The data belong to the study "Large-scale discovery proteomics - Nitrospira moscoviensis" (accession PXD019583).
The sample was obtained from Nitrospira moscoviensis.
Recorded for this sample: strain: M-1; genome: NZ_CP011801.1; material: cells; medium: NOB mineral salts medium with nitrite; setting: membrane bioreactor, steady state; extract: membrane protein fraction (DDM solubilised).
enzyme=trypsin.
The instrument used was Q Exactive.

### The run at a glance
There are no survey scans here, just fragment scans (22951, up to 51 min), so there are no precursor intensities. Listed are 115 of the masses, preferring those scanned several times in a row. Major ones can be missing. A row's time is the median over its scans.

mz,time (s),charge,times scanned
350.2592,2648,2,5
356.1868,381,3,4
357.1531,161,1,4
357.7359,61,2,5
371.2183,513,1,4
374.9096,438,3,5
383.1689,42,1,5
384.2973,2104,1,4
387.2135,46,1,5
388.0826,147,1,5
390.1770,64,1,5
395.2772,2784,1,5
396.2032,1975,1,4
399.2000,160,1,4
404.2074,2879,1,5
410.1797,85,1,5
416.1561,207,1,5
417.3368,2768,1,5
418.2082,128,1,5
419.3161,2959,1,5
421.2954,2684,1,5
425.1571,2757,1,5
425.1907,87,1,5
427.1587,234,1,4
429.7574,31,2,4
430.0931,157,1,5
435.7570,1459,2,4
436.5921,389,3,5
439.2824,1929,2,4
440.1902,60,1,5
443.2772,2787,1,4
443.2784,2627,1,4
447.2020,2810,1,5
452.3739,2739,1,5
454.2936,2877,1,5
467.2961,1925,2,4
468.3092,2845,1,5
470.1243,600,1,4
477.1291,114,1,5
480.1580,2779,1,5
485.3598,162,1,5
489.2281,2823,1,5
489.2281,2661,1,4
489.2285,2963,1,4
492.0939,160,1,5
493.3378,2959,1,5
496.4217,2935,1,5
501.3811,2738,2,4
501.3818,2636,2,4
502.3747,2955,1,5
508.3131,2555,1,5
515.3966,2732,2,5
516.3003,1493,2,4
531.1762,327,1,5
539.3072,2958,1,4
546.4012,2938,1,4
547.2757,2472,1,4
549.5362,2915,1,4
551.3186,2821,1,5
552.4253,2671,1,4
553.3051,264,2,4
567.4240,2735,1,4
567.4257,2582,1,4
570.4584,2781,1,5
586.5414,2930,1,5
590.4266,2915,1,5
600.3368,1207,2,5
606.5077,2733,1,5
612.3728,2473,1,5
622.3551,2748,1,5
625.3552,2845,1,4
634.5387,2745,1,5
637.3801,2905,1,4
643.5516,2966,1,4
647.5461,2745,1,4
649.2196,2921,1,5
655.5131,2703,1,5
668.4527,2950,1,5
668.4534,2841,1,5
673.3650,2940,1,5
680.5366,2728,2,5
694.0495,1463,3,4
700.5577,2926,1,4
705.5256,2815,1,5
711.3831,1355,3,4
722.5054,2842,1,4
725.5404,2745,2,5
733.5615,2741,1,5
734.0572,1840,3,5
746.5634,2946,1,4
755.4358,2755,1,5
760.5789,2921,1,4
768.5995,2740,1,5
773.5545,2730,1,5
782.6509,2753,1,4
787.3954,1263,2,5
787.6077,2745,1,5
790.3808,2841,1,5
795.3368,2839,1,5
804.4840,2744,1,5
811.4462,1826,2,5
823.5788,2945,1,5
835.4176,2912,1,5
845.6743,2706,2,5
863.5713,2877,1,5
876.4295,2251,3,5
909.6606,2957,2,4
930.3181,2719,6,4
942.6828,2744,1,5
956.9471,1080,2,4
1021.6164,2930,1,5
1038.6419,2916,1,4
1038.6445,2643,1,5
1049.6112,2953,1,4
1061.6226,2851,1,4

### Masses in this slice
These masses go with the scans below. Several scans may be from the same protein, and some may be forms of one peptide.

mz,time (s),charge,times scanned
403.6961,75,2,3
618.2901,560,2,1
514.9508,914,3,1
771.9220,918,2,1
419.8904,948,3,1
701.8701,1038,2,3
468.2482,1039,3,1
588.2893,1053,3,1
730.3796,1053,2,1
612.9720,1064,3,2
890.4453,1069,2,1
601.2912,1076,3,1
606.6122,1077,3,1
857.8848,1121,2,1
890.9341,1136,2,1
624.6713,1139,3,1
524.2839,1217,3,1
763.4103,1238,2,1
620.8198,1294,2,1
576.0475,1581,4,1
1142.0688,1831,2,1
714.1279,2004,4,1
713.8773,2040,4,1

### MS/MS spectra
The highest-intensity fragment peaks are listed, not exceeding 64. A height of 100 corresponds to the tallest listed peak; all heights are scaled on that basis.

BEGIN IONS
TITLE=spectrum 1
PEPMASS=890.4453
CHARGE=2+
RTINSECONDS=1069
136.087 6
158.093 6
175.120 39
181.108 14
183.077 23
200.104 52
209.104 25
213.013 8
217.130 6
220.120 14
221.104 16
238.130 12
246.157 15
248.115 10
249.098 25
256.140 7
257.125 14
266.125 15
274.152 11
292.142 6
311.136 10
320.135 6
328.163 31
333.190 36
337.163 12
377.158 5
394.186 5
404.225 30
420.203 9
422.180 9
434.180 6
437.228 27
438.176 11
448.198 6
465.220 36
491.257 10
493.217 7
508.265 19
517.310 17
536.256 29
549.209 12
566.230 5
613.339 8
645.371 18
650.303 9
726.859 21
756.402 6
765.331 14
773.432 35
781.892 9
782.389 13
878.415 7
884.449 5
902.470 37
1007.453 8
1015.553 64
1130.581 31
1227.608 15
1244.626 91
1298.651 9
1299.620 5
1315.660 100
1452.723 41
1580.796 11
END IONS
Identified fragments:
158.093 y1-NH3
175.120 y1
181.108 internal HA-CO
183.077 b2-NH3
200.104 b2
209.104 internal HA
238.130 internal QH-CO
246.157 y2
257.125 internal QQ
266.125 internal QH
311.136 b3-NH3
328.163 b3
333.190 y3
337.163 internal QHA
394.186 internal QQH
404.225 y4
437.228 a4
438.176 internal HAND
448.198 b4-NH3
465.220 b4
508.265 a5
517.310 y5
536.256 b5
645.371 y6
650.303 b6
726.859 y13++
756.402 y7-NH3
765.331 b7
773.432 y7
781.892 y14-H2O++
782.389 y14-NH3++
878.415 b8
884.449 y8-H2O
902.470 y8
1007.453 b9
1015.553 y9
1130.581 y10
1227.608 y11-NH3
1244.626 y11
1298.651 y12-NH3
1315.660 y12
1452.723 y13
1580.796 y14
Rank 1: AQQHANDLEQQLASAR
Certainty: 99%
Alternatives: n/a

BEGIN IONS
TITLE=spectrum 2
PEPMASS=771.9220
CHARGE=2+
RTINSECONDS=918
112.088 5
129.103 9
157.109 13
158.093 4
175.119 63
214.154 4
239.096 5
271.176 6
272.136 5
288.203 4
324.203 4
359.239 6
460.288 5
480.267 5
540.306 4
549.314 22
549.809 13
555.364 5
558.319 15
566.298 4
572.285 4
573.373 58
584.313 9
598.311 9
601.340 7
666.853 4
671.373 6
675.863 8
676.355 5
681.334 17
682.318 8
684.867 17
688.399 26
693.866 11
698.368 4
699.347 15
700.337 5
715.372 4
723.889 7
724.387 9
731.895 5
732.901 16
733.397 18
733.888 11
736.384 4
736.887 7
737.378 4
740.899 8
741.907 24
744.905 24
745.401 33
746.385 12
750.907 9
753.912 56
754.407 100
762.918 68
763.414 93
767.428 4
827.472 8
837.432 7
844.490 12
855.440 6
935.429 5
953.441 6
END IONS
Identified fragments:
112.088 Imm-R-NH3
157.109 y1-H2O
158.093 y1-NH3
175.119 y1
214.154 a2
271.176 y2-NH3
272.136 internal DR
288.203 y2
359.239 y3
460.288 y4
480.267 y8++
549.314 y9-H2O++
549.809 y9-NH3++
555.364 y5-H2O
558.319 y9++
566.298 b5-H2O
573.373 y5
584.313 b5
671.373 y6-NH3
675.863 b12-H2O++
676.355 b12-NH3++
681.334 b6-H2O
682.318 b6-NH3
684.867 b12++
688.399 y6
699.347 b6
762.918 precursor-H2O++
763.414 precursor-NH3++
827.472 y7-NH3
837.432 b7-H2O
844.490 y7
855.440 b7
953.441 b8-NH3
Rank 1: QLADRDRDLTALR
Certainty: 99%
Alternatives: n/a

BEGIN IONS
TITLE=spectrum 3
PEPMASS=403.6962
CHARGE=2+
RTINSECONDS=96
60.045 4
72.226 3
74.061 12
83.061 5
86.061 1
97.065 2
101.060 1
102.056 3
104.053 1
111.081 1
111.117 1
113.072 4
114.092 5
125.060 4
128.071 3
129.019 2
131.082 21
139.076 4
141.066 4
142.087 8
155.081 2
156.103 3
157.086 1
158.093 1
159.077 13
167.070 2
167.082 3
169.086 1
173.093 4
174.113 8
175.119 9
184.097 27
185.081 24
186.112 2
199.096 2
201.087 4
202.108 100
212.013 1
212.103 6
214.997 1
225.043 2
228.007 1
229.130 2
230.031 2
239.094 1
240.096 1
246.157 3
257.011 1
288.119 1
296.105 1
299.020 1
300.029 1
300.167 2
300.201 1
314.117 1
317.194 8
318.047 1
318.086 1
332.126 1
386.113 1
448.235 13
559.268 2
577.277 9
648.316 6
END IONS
Identified fragments:
60.045 Imm-S
102.056 Imm-E
104.053 Imm-M
131.082 a2
141.066 b2-H2O
158.093 y1-NH3
159.077 b2
175.119 y1
212.103 b3-H2O
229.130 y2-NH3
246.157 y2
288.119 internal SAE
300.167 y3-NH3
314.117 internal AEM-H2O
317.194 y3
332.126 internal AEM
448.235 y4
559.268 y5-H2O
577.277 y5
648.316 y6
Rank 1: ASAEMAAR
Certainty: 99%
Alternatives: n/a

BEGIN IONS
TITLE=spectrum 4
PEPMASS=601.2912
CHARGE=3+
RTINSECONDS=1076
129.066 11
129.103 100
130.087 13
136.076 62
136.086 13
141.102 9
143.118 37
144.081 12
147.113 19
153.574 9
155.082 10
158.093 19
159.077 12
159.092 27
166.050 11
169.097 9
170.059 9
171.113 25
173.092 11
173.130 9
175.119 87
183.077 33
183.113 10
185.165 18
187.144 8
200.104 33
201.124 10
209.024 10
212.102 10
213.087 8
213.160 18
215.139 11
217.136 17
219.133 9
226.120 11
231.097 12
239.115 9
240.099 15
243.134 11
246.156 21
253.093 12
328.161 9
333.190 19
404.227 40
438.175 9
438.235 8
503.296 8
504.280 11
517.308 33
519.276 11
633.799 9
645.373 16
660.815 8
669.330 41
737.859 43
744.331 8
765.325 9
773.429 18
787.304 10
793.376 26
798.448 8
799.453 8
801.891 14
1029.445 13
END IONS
Against scan 1, this peptide measures about 21.98 Da heavier. The peaks in common include scan 1's b3, y1, y2, y3, y4, y5, y6 and y7. Moved by the same mass, divided by the ion's charge: that scan's b7 to 787.304, b9 to 1029.445, y13++ to 737.859.
Identified fragments:
158.093 y1-NH3
159.077 internal AS
175.119 y1
183.077 b2-NH3
200.104 b2
215.139 internal LE-CO
243.134 internal LE
246.156 y2
328.161 b3
333.190 y3
404.227 y4
517.308 y5
633.799 y11++
645.373 y6
660.815 y12-NH3++
669.330 y12++
737.859 y13++
773.429 y7
787.304 b7
793.376 y14-NH3++
801.891 y14++
1029.445 b9
Rank 1: AQQHANDLEQQLASAR with a sodium ion in place of a proton (+21.982 Da); the site is not settled
Certainty: 90%
Alternatives: n/a

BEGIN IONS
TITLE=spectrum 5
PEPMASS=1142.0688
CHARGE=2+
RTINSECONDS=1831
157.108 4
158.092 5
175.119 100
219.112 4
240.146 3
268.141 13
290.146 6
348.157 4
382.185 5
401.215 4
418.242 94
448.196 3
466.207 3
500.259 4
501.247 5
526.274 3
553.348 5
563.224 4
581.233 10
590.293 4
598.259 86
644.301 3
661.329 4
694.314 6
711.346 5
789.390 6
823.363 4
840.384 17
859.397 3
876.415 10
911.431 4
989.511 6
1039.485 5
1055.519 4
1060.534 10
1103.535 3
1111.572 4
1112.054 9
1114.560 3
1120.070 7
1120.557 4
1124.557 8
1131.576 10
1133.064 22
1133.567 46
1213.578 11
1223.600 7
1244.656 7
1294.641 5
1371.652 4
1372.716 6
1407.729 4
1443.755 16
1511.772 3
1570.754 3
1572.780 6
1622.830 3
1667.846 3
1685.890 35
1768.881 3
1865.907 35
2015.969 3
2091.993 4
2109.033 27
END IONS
Identified fragments:
157.108 y1-H2O
158.092 y1-NH3
175.119 y1
240.146 a2
268.141 b2
290.146 y2
382.185 b3
401.215 y3-NH3
418.242 y3
466.207 b4-NH3
581.233 b5-NH3
590.293 y5
598.259 b5
644.301 y6-NH3
661.329 y6
694.314 b6-NH3
711.346 b6
789.390 y8
823.363 b7-NH3
840.384 b7
859.397 y9-NH3
876.415 y9
911.431 b8
989.511 y10
1039.485 b9
1060.534 y11
1114.560 y12-NH3
1131.576 y12
1133.064 precursor-H2O++
1133.567 precursor-NH3++
1223.600 b11
1244.656 y13
1294.641 b12
1372.716 y14
1407.729 b13
1443.755 y15
1572.780 y16
1622.830 b16
1667.846 y17-H2O
1685.890 y17
1865.907 b19
2015.969 y20
2091.993 b21-NH3
2109.033 b21
Rank 1: [Gln->pyro-Glu]-QRNTDLEAQLAALSGAAGDKDR
Certainty: 99%
Alternatives: n/a

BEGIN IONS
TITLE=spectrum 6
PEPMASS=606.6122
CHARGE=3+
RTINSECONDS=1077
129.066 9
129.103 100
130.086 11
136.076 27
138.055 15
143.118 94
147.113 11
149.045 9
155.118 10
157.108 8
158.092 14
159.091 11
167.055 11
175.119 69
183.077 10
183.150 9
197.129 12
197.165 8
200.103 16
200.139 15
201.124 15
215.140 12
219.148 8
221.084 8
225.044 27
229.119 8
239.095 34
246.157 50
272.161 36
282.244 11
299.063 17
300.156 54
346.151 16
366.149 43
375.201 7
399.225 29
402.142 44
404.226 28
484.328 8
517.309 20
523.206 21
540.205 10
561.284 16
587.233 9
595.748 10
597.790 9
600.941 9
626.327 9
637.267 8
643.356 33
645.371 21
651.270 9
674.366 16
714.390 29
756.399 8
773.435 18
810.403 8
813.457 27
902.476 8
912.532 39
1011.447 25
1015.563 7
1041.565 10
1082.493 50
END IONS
Relative to scan 1, the neutral mass is about 37.94 Da heavier. Shared peaks include that scan's y1, y2, y4, y5, y6, y7, y8 and y9.
Identified fragments:
157.108 y1-H2O
158.092 y1-NH3
175.119 y1
183.077 b2-NH3
200.103 b2
246.157 y2
272.161 internal LAS
402.142 b7++
404.226 y4
517.309 y5
523.206 b9++
587.233 b10++
600.941 precursor-NH3+++
645.371 y6
651.270 b11++
756.399 y7-NH3
773.435 y7
902.476 y8
1015.563 y9
Rank 1: AQQHANDLEQQLASAR with a calcium ion in place of two protons (+37.947 Da); the site is not settled
Certainty: 90%
Alternatives: n/a

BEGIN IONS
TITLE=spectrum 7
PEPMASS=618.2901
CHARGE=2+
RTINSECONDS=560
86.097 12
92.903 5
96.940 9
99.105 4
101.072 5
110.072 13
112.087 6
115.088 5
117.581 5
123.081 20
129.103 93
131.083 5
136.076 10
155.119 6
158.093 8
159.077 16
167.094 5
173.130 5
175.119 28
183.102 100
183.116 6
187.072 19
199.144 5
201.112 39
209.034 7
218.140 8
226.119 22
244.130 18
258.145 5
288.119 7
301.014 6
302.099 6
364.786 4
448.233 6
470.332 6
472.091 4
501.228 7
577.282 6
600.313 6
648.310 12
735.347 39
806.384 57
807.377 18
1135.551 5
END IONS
Compared with scan 3, the neutral mass is about 429.19 Da heavier. Recurring here: scan 3's y1, y4, y5 and y6.
Identified fragments:
112.087 Imm-R-NH3
158.093 y1-NH3
159.077 a2
175.119 y1
187.072 b2
288.119 internal SAE
302.099 b3
448.233 y4
501.228 b5
577.282 y5
648.310 y6
735.347 y7
806.384 y8
Rank 1: DADKASAEMAAR
Certainty: 99%
Alternatives: n/a

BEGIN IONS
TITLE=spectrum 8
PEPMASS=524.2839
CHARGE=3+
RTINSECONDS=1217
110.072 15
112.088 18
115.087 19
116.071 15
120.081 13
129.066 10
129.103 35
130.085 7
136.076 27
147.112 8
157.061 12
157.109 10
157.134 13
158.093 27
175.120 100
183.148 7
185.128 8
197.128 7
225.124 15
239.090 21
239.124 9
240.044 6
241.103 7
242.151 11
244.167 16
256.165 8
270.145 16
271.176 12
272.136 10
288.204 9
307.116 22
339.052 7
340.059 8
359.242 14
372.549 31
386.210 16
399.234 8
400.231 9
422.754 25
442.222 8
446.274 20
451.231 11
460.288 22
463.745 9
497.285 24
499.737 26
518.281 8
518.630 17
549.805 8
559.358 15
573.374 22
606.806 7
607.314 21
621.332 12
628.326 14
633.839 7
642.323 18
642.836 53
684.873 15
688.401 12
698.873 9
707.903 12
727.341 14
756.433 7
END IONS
Relative to scan 2, the neutral mass is about 28.00 Da heavier. Recurring here: scan 2's y1, y2, y3, y4, y5 and y6. Shifted by that mass, divided by the ion's charge: that scan's b6 to 727.341, b12++ to 698.873.
Identified fragments:
112.088 Imm-R-NH3
129.066 a1
157.061 b1
157.109 y1-H2O
157.134 internal LA-CO
158.093 y1-NH3
175.120 y1
185.128 internal LA
242.151 a2
270.145 b2
271.176 y2-NH3
272.136 internal DR
288.204 y2
359.242 y3
422.754 y7++
442.222 b7++
460.288 y4
499.737 b8++
518.281 precursor-H2O+++
549.805 y9-NH3++
573.374 y5
606.806 b10++
607.314 y10-NH3++
642.323 b11++
642.836 y11-NH3++
688.401 y6
698.873 b12++
707.903 y12++
727.341 b6
Rank 1: [Formyl]-QLADRDRDLTALR
Certainty: 90%
Alternatives: n/a

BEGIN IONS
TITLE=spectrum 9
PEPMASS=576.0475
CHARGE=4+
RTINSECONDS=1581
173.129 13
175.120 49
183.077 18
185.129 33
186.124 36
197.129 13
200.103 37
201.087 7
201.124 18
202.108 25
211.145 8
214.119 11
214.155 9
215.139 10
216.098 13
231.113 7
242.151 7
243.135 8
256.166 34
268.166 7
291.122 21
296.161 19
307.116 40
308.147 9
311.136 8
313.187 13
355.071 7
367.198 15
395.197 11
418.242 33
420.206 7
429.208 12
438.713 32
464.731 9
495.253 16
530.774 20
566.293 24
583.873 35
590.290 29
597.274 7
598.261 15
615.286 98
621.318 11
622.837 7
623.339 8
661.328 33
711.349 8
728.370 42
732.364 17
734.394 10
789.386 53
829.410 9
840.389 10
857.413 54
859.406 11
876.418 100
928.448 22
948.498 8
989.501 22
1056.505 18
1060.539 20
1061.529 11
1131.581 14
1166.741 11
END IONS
Identified fragments:
173.129 internal LS-CO
175.120 y1
183.077 internal EA-H2O
185.129 internal LA
200.103 internal AQ
201.087 internal EA
201.124 internal LS
214.155 internal QL-CO
215.139 internal LE-CO
216.098 internal NT
242.151 internal QL
243.135 internal LE
256.166 internal LAA
308.147 b5++
313.187 internal AQL
395.197 y8++
418.242 y3
420.206 b7-H2O++
429.208 b7++
438.713 y9++
464.731 b8++
495.253 y10++
530.774 y11++
566.293 y12++
590.290 y5
597.274 b5-H2O
598.261 b5-NH3
615.286 b5
622.837 y13++
623.339 y13++ iso1
661.328 y6
711.349 b6-NH3
728.370 b6
732.364 y7
789.386 y8
840.389 b7-NH3
857.413 b7
876.418 y9
928.448 b8
989.501 y10
1056.505 b9
1060.539 y11
1131.581 y12
Rank 1: QRNTDLEAQLAALSGAAGDKDR with an M+1 precursor
Certainty: 99%
Alternatives: n/a

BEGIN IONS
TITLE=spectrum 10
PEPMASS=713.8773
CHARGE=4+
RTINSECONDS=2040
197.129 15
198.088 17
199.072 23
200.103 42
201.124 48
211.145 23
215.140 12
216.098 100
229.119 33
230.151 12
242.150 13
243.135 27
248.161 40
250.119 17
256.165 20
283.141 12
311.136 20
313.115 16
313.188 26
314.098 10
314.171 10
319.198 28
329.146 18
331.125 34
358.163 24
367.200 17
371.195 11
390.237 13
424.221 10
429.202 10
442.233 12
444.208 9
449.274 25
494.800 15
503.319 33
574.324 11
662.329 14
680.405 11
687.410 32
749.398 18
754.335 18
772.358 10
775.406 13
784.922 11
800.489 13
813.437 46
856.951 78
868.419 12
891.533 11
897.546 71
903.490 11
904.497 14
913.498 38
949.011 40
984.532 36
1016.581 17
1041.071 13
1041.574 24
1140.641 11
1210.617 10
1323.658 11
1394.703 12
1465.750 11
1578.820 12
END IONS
Identified fragments:
198.088 b2-H2O
199.072 b2-NH3
200.103 internal AQ
201.124 internal LS
215.140 internal LE-CO
216.098 b2
229.119 internal DL
230.151 y2-H2O
242.150 internal QL
243.135 internal LE
248.161 y2
256.165 internal LAA
283.141 internal GD[Dehydrated]K
311.136 internal EAQ-H2O
313.115 b3-H2O
313.188 internal AQL
314.098 b3-NH3
314.171 internal LEA
319.198 y3
329.146 internal EAQ
331.125 b3
358.163 internal DLE
371.195 internal LAAD
390.237 y4
429.202 internal DLEA
442.233 internal LEAQ
444.208 b4
503.319 y5
749.398 y15++
754.335 b7-H2O
772.358 b7
784.922 y16++
813.437 y17++
856.951 y18++
868.419 b8-NH3
904.497 y19-H2O++
913.498 y19++
949.011 y20++
984.532 y21++
1041.071 y22++
1041.574 y22++ iso1
1465.750 b16-H2O
Rank 1: NTDLEAQLAALSGAAGD[Dehydrated]KDRLAADLAATK
Certainty: 30%
Alternatives: NTDLEAQLAALSGAAGDKD[Dehydrated]RLAADLAATK [30%]; NTDLEAQLAALSGAAGDKDRLAAD[Dehydrated]LAATK [30%]
The doubt is over which residue is modified.

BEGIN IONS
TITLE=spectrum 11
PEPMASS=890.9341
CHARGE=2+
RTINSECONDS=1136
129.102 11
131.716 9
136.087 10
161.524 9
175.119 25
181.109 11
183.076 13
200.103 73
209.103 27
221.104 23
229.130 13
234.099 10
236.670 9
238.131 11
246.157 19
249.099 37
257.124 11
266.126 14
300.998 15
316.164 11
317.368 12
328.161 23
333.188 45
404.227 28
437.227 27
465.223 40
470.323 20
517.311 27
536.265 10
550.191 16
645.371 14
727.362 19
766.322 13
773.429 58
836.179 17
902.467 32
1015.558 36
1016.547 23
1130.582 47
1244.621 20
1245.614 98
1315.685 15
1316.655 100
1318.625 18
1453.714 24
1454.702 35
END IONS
Against scan 1, the neutral mass is about 0.98 Da heavier. The peaks in common include scan 1's y3, y4, y5, y6, y7, y8, y9 and y10. Moved by the same mass, divided by the ion's charge: scan 1's b7 to 766.322, y11 to 1245.614, y12 to 1316.655, y13 to 1453.714, y13++ to 727.362.
Identified fragments:
175.119 y1
181.109 internal HA-CO
183.076 b2-NH3
200.103 b2
209.103 internal HA
229.130 y2-NH3
238.131 internal QH-CO
246.157 y2
257.124 internal QQ
266.126 internal QH
316.164 y3-NH3
328.161 b3
333.188 y3
404.227 y4
437.227 a4
465.223 b4
517.311 y5
536.265 b5
645.371 y6
727.362 y13++
766.322 b7
773.429 y7
902.467 y8
1015.558 y9
1130.582 y10
1245.614 y11
1316.655 y12
1453.714 y13
Rank 1: AQQHAN[Deamidated]DLEQQLASAR
Certainty: 99%
Alternatives: n/a

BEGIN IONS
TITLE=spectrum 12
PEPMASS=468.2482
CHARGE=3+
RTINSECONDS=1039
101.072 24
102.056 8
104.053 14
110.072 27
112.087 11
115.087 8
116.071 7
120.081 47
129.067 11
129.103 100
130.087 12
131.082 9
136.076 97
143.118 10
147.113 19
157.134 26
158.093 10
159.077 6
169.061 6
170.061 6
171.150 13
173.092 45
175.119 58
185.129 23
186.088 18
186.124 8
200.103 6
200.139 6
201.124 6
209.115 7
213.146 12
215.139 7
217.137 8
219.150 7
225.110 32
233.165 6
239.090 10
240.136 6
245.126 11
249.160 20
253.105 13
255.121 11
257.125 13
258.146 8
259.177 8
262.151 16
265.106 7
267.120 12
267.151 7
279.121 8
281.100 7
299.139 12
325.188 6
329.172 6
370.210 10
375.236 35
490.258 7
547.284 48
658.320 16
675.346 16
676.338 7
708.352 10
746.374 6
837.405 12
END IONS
Identified fragments:
101.072 Imm-Q
112.087 Imm-R-NH3
157.134 a2
158.093 y1-NH3
175.119 y1
185.129 b2
245.126 y2-NH3
257.125 internal AGQ
262.151 y2
329.172 y6-H2O++
370.210 b4
375.236 y3
490.258 y4
547.284 y5
658.320 y6-NH3
675.346 y6
746.374 y7
Rank 1: LAGQLSSAQGDLSR
Certainty: 99%
Alternatives: n/a

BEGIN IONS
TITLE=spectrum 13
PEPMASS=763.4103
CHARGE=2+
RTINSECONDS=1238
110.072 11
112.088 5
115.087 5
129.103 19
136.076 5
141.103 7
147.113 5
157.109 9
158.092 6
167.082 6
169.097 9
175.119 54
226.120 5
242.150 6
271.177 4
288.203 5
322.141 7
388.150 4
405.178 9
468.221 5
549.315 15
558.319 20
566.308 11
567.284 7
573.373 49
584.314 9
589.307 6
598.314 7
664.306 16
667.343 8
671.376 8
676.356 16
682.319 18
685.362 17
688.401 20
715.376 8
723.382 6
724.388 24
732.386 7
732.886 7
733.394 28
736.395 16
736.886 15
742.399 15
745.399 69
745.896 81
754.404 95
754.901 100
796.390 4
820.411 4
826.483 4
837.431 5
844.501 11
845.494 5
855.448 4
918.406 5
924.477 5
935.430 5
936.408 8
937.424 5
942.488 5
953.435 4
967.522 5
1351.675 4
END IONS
Relative to scan 2, the neutral mass is about 17.02 Da lighter. Shared peaks include scan 2's y1, y2, y5, y6, y7 and y9++. Shifted by that mass, divided by the ion's charge: that scan's b5 to 567.284, b6 to 682.319, b12++ to 676.356.
Identified fragments:
112.088 Imm-R-NH3
157.109 y1-H2O
158.092 y1-NH3
175.119 y1
271.177 y2-NH3
288.203 y2
468.221 b8-H2O++
549.315 y9-H2O++
558.319 y9++
567.284 b5
573.373 y5
664.306 b6-H2O
667.343 b12-H2O++
671.376 y6-NH3
676.356 b12++
682.319 b6
688.401 y6
754.404 precursor-H2O++
754.901 precursor-NH3++
820.411 b7-H2O
826.483 y7-H2O
844.501 y7
935.430 b8-H2O
936.408 b8-NH3
953.435 b8
Rank 1: [Gln->pyro-Glu]-QLADRDRDLTALR
Certainty: 99%
Alternatives: n/a

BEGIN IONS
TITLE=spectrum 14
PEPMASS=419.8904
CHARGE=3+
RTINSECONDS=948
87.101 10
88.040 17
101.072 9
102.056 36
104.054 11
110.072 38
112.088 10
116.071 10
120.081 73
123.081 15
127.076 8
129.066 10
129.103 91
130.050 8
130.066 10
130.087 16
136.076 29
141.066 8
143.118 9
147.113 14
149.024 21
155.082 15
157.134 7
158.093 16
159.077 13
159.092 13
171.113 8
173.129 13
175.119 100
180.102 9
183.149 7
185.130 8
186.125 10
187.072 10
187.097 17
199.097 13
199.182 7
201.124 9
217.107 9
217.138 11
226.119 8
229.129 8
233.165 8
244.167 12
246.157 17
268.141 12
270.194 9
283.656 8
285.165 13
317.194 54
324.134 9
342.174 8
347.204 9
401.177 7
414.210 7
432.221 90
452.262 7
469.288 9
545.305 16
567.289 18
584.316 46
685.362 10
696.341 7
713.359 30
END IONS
Identified fragments:
88.040 Imm-D
101.072 a1
102.056 Imm-E
112.088 Imm-R-NH3
158.093 y1-NH3
175.119 y1
229.129 y2-NH3
246.157 y2
268.141 b2-NH3
283.656 b5-H2O++
285.165 b2
317.194 y3
414.210 y4-H2O
432.221 y4
452.262 b4-NH3
469.288 b4
545.305 y5
567.289 b5-NH3
584.316 b5
685.362 a6
713.359 b6
Rank 1: QRLADELDAAR
Certainty: 99%
Alternatives: n/a

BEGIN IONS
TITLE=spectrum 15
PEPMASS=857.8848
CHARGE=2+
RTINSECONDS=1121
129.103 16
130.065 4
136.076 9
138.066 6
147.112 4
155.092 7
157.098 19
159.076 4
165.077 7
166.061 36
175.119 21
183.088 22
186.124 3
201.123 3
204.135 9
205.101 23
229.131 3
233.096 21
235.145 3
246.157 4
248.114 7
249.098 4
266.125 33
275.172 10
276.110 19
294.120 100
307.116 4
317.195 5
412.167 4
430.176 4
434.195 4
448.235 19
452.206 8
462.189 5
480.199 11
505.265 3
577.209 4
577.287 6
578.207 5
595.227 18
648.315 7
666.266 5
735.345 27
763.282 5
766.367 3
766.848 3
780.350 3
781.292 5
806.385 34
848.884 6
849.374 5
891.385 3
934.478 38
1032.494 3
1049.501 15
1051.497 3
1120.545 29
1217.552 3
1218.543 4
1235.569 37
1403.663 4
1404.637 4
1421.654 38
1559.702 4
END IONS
Against scan 7, the neutral mass is about 479.19 Da heavier. Recurring here: that scan's y1, y4, y6, y7 and y8. Shifted by that mass: that scan's b2 to 666.266 (b5 here), b3 to 781.292 (b6 here).
Identified fragments:
138.066 a1
159.076 internal AS
166.061 b1
175.119 y1
229.131 y2-NH3
246.157 y2
266.125 a2
276.110 b2-H2O
294.120 b2
317.195 y3
430.176 internal QWD
448.235 y4
452.206 a3
462.189 b3-H2O
480.199 b3
578.207 b4-NH3
595.227 b4
648.315 y6
666.266 b5
735.345 y7
763.282 b6-H2O
766.848 y14-NH3++
781.292 b6
806.385 y8
848.884 precursor-H2O++
849.374 precursor-NH3++
891.385 b7-H2O
934.478 y9
1049.501 y10
1120.545 y11
1217.552 y12-H2O
1218.543 y12-NH3
1235.569 y12
1404.637 y13-NH3
1421.654 y13
Rank 1: [Formyl]-HQWDADKASAEMAAR
Certainty: 90%
Alternatives: n/a

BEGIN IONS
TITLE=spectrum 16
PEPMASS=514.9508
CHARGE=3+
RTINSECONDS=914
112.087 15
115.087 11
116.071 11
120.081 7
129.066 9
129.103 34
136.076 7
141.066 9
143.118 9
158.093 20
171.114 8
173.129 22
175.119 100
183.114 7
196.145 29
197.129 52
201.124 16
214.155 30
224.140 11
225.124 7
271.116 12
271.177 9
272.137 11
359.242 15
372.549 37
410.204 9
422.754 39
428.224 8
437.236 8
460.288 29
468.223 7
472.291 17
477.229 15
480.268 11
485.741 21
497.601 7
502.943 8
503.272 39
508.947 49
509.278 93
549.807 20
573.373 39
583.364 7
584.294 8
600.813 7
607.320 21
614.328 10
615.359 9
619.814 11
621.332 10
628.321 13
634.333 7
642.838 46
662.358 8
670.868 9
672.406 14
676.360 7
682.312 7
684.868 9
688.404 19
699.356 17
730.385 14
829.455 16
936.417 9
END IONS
Same neutral mass as scan 2, at another charge and at about the same time. The peaks in common include that scan's b12++, y1, y3, y4, y5, y6 and y8++.
Identified fragments:
112.087 Imm-R-NH3
158.093 y1-NH3
175.119 y1
214.155 a2
224.140 b2-H2O
225.124 b2-NH3
271.177 y2-NH3
272.137 internal DR
359.242 y3
410.204 b4-H2O
422.754 y7++
428.224 b7++
460.288 y4
477.229 b8-NH3++
480.268 y8++
485.741 b8++
508.947 precursor-H2O+++
509.278 precursor-NH3+++
549.807 y9-NH3++
573.373 y5
584.294 b10-NH3++
607.320 y10-NH3++
619.814 b11-NH3++
628.321 b11++
642.838 y11-NH3++
676.360 b12-NH3++
682.312 b6-NH3
684.868 b12++
688.404 y6
Rank 1: QLADRDRDLTALR
Certainty: 99%
Alternatives: n/a

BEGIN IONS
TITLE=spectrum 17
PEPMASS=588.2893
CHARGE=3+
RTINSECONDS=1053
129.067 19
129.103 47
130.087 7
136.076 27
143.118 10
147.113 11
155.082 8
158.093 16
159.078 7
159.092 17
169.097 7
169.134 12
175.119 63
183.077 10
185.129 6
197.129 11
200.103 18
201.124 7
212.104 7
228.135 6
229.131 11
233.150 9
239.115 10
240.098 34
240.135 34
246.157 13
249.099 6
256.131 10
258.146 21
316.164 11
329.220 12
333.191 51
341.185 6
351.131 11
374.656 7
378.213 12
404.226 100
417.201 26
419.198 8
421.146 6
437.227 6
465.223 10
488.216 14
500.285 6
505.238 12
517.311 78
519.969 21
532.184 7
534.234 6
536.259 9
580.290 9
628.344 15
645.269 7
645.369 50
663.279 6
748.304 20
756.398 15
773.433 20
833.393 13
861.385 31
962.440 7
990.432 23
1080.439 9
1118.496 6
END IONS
Relative to scan 1, the neutral mass is about 17.03 Da lighter. The peaks in common include scan 1's b5, y1, y2, y3, y4, y5, y6 and y7. Moved by the same mass: that scan's b7 to 748.304, b8 to 861.385, b9 to 990.432.
Identified fragments:
158.093 y1-NH3
159.078 internal AS
175.119 y1
183.077 b2-NH3
185.129 internal LA
200.103 b2
229.131 y2-NH3
246.157 y2
316.164 y3-NH3
333.191 y3
374.656 b7++
378.213 y7-H2O++
404.226 y4
421.146 internal HAN[Ammonia-loss]D
437.227 a4
465.223 b4
500.285 y5-NH3
517.311 y5
536.259 b5
628.344 y6-NH3
645.369 y6
748.304 b7
756.398 y7-NH3
773.433 y7
833.393 a8
861.385 b8
962.440 a9
990.432 b9
1118.496 b10
Rank 1: AQQHAN[Ammonia-loss]DLEQQLASAR
Certainty: 75%
Alternatives: n/a

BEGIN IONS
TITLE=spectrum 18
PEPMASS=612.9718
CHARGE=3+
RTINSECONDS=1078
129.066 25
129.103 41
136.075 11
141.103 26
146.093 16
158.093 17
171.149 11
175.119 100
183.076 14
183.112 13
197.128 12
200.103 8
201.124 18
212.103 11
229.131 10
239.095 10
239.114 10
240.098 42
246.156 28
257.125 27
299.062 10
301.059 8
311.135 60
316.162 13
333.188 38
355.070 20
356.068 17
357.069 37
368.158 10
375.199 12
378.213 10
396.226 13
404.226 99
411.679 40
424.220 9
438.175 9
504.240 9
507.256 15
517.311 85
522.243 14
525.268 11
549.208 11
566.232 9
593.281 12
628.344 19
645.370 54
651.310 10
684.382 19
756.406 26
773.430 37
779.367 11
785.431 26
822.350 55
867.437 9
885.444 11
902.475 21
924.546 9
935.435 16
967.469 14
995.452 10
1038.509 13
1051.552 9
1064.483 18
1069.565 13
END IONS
Relative to scan 1, this peptide measures about 57.02 Da heavier. The peaks in common include scan 1's y1, y2, y3, y4, y5, y6, y7 and y8. Shifted by that mass: scan 1's b2 to 257.125, b4 to 522.243, b5 to 593.281, b7 to 822.350, b8 to 935.435.
Identified fragments:
129.066 b1
158.093 y1-NH3
175.119 y1
229.131 a2
239.114 b2-H2O
240.098 b2-NH3
246.156 y2
257.125 b2
316.162 y3-NH3
333.188 y3
368.158 b3-NH3
378.213 y7-H2O++
404.226 y4
411.679 b7++
438.175 internal HAND
517.311 y5
522.243 b4
593.281 b5
628.344 y6-NH3
645.370 y6
756.406 y7-NH3
773.430 y7
822.350 b7
885.444 y8-NH3
902.475 y8
935.435 b8
1064.483 b9
Rank 1: [Carbamidomethyl]-AQQHANDLEQQLASAR
Certainty: 65%
Alternatives: AQQH[Carbamidomethyl]ANDLEQQLASAR [15%]
The doubt is over which residue is modified.

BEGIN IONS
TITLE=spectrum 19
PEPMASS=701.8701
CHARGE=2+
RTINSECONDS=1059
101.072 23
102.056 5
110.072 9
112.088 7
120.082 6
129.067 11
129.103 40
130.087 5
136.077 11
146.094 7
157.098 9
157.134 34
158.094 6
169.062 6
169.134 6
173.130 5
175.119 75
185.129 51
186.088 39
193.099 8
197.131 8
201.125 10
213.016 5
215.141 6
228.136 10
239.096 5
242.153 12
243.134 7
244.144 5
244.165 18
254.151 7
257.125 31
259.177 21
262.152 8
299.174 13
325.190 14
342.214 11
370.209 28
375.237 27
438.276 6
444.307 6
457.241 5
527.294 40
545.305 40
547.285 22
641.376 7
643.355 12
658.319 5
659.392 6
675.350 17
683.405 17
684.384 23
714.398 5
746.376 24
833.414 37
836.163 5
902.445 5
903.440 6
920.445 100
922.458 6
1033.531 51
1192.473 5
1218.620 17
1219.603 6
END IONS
Same neutral mass as scan 12, at another charge and at about the same time. The peaks in common include that scan's b2, b4, y1, y2, y3, y5, y6 and y7.
Identified fragments:
101.072 Imm-Q
112.088 Imm-R-NH3
129.067 internal AG
157.134 a2
158.094 y1-NH3
173.130 internal LS-CO
175.119 y1
185.129 b2
186.088 internal GQ
201.125 internal LS
242.153 b3
244.144 y2-H2O
257.125 internal AGQ
262.152 y2
299.174 internal GQL
342.214 a4
370.209 b4
375.237 y3
547.285 y5
658.319 y6-NH3
675.350 y6
746.376 y7
833.414 y8
920.445 y9
1033.531 y10
1218.620 y12
Rank 1: LAGQLSSAQGDLSR
Certainty: 99%
Alternatives: n/a

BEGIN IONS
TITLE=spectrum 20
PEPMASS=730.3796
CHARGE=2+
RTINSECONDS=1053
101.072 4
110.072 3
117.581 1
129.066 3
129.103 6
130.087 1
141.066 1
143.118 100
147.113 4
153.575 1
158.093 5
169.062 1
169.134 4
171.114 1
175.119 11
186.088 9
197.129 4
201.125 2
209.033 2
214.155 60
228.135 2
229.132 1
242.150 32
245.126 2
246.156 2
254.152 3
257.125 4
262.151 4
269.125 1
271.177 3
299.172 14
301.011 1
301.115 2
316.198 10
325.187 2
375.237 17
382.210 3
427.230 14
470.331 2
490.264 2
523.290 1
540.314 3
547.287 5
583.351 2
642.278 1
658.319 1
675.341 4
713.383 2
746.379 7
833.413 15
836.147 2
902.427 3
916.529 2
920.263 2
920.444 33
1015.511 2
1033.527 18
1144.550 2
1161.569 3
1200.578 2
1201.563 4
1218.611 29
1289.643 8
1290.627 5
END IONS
Compared with scan 19, the neutral mass is about 57.02 Da heavier. Recurring here: that scan's y3, y5, y6, y7, y8, y9, y10 and y12. Shifted by that mass: that scan's b2 to 242.150, b3 to 299.172, b4 to 427.230.
Identified fragments:
101.072 Imm-Q
129.066 internal AG
143.118 a1
158.093 y1-NH3
171.114 b1
175.119 y1
186.088 internal GQ
201.125 internal LS
214.155 a2
242.150 b2
245.126 y2-NH3
257.125 internal AGQ
262.151 y2
271.177 a3
299.172 b3
301.115 internal QGD
375.237 y3
427.230 b4
490.264 y4
523.290 b5-NH3
540.314 b5
547.287 y5
658.319 y6-NH3
675.341 y6
746.379 y7
833.413 y8
902.427 y9-H2O
920.444 y9
1015.511 y10-H2O
1033.527 y10
1144.550 y11-NH3
1218.611 y12
1289.643 y13
Rank 1: [Carbamidomethyl]-LAGQLSSAQGDLSR
Certainty: 85%
Alternatives: n/a

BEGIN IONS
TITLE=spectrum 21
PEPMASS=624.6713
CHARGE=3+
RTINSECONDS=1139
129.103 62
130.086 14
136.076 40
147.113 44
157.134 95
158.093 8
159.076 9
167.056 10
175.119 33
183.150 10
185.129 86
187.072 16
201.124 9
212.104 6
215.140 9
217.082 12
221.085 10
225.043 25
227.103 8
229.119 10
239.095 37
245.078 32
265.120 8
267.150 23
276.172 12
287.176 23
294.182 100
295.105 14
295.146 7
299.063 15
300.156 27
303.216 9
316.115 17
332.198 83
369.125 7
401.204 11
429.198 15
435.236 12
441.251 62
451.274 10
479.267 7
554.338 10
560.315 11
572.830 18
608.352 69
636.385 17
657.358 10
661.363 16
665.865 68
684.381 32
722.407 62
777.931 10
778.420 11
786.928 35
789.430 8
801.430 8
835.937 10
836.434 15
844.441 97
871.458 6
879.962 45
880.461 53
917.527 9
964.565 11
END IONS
Identified fragments:
157.134 a2
158.093 y1-NH3
159.076 internal TG
175.119 y1
185.129 b2
187.072 internal AD
201.124 internal LS
217.082 internal DE-CO
229.119 internal LD
245.078 internal DE
300.156 b3
316.115 internal ADE
401.204 a4
429.198 b4
560.315 y6
572.830 y11++
608.352 y12++
657.358 y13-NH3++
661.363 y7
665.865 y13++
722.407 y14++
778.420 y15-NH3++
786.928 y15++
789.430 y8
844.441 y16++
879.962 y17++
880.461 y17++ iso1
917.527 y9
Rank 1: LADELDAARKQTGALSGR
Certainty: 99%
Alternatives: n/a

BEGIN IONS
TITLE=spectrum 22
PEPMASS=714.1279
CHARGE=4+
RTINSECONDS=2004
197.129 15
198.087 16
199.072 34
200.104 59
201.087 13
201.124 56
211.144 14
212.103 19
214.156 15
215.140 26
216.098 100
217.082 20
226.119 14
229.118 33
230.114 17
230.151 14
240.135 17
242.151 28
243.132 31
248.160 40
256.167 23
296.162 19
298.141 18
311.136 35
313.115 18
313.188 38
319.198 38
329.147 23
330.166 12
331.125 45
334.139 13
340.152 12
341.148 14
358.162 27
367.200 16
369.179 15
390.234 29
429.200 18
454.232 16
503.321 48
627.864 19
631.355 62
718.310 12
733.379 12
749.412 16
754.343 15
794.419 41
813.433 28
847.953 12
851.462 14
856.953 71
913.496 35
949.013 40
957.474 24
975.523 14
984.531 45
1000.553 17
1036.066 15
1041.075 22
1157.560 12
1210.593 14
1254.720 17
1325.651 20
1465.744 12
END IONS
Identified fragments: no assignments
Rank 1: unknown

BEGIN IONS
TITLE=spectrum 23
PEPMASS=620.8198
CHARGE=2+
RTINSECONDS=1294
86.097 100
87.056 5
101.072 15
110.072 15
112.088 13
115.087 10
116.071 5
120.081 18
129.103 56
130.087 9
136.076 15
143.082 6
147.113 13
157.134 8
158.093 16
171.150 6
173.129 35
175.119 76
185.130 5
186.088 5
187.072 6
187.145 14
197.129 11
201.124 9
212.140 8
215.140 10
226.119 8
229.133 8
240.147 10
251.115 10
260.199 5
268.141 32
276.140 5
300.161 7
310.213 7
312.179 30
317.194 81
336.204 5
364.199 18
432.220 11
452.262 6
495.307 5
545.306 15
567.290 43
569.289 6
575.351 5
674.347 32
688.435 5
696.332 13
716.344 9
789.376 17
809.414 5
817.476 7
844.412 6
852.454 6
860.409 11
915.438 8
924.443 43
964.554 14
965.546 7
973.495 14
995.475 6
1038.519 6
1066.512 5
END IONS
Against scan 14, this peptide measures about 17.02 Da lighter. Shared peaks include scan 14's y1, y3, y4 and y5. Moved by the same mass: scan 14's b2 to 268.141, b4 to 452.262, b5 to 567.290, b6 to 696.332.
Identified fragments:
86.097 Imm-L/I
101.072 Imm-Q
112.088 Imm-R-NH3
115.087 internal AA-CO
143.082 internal AA
157.134 internal LA-CO
158.093 y1-NH3
175.119 y1
185.130 internal LA
187.072 internal AD
240.147 a2
251.115 b2-NH3
268.141 b2
317.194 y3
364.199 b3-NH3
432.220 y4
452.262 b4
545.306 y5
567.290 b5
674.347 y6
696.332 b6
789.376 y7
809.414 b7
860.409 y8
924.443 b8
973.495 y9
995.475 b9
1038.519 a10
1066.512 b10
Rank 1: [Gln->pyro-Glu]-QRLADELDAAR
Certainty: 99%
Alternatives: n/a

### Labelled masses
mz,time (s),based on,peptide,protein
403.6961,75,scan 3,ASAEMAAR,"Putative Outer membrane protein, OmpA/MotB family (A0A0K2G6R5)"
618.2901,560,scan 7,DADKASAEMAAR,"Putative Outer membrane protein, OmpA/MotB family (A0A0K2G6R5)"
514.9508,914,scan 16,QLADRDRDLTALR,"Putative Outer membrane protein, OmpA/MotB family (A0A0K2G6R5)"
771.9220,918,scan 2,QLADRDRDLTALR,"Putative Outer membrane protein, OmpA/MotB family (A0A0K2G6R5)"
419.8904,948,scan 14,QRLADELDAAR,"Putative Outer membrane protein, OmpA/MotB family (A0A0K2G6R5)"
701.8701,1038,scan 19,LAGQLSSAQGDLSR,"Putative Outer membrane protein, OmpA/MotB family (A0A0K2G6R5)"
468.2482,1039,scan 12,LAGQLSSAQGDLSR,"Putative Outer membrane protein, OmpA/MotB family (A0A0K2G6R5)"
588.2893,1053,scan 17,AQQHAN[Ammonia-loss]DLEQQLASAR (uncertain),"Putative Outer membrane protein, OmpA/MotB family (A0A0K2G6R5), if the peptide is right"
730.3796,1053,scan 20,[Carbamidomethyl]-LAGQLSSAQGDLSR,"Putative Outer membrane protein, OmpA/MotB family (A0A0K2G6R5)"
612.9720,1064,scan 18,[Carbamidomethyl]-AQQHANDLEQQLASAR (uncertain),"Putative Outer membrane protein, OmpA/MotB family (A0A0K2G6R5), if the peptide is right"
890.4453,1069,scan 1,AQQHANDLEQQLASAR,"Putative Outer membrane protein, OmpA/MotB family (A0A0K2G6R5)"
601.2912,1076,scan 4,"AQQHANDLEQQLASAR and a sodium ion in place of a proton (+21.982 Da), position not fixed by the fragments","Putative Outer membrane protein, OmpA/MotB family (A0A0K2G6R5)"
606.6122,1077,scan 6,AQQHANDLEQQLASAR with a calcium ion in place of two protons (+37.947 Da); the site is not settled,"Putative Outer membrane protein, OmpA/MotB family (A0A0K2G6R5)"
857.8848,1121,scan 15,[Formyl]-HQWDADKASAEMAAR,"Putative Outer membrane protein, OmpA/MotB family (A0A0K2G6R5)"
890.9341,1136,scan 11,AQQHAN[Deamidated]DLEQQLASAR,"Putative Outer membrane protein, OmpA/MotB family (A0A0K2G6R5)"
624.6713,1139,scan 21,LADELDAARKQTGALSGR,"Putative Outer membrane protein, OmpA/MotB family (A0A0K2G6R5)"
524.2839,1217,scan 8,[Formyl]-QLADRDRDLTALR,"Putative Outer membrane protein, OmpA/MotB family (A0A0K2G6R5)"
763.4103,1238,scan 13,[Gln->pyro-Glu]-QLADRDRDLTALR,"Putative Outer membrane protein, OmpA/MotB family (A0A0K2G6R5)"
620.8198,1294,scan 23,[Gln->pyro-Glu]-QRLADELDAAR,"Putative Outer membrane protein, OmpA/MotB family (A0A0K2G6R5)"
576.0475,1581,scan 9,QRNTDLEAQLAALSGAAGDKDR with an M+1 precursor,"Putative Outer membrane protein, OmpA/MotB family (A0A0K2G6R5)"
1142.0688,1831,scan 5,[Gln->pyro-Glu]-QRNTDLEAQLAALSGAAGDKDR,"Putative Outer membrane protein, OmpA/MotB family (A0A0K2G6R5)"
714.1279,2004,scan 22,no label,-
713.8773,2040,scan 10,NTDLEAQLAALSGAAGD[Dehydrated]KDRLAADLAATK (site uncertain),"Putative Outer membrane protein, OmpA/MotB family (A0A0K2G6R5)"

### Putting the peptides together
- Scans 1, 2, 3, 4, 5, 6, 7, 8, 9, 10, 11, 12, 13, 14, 15, 16, 19, 20, 21 and 23: 10 peptides of Putative Outer membrane protein, OmpA/MotB family (NITMOv2_0198, A0A0K2G6R5). These scans cover residues 39-53, 62-81, 88-100 and 109-169 of its 415 residues. Scans 17 and 18 may belong here too.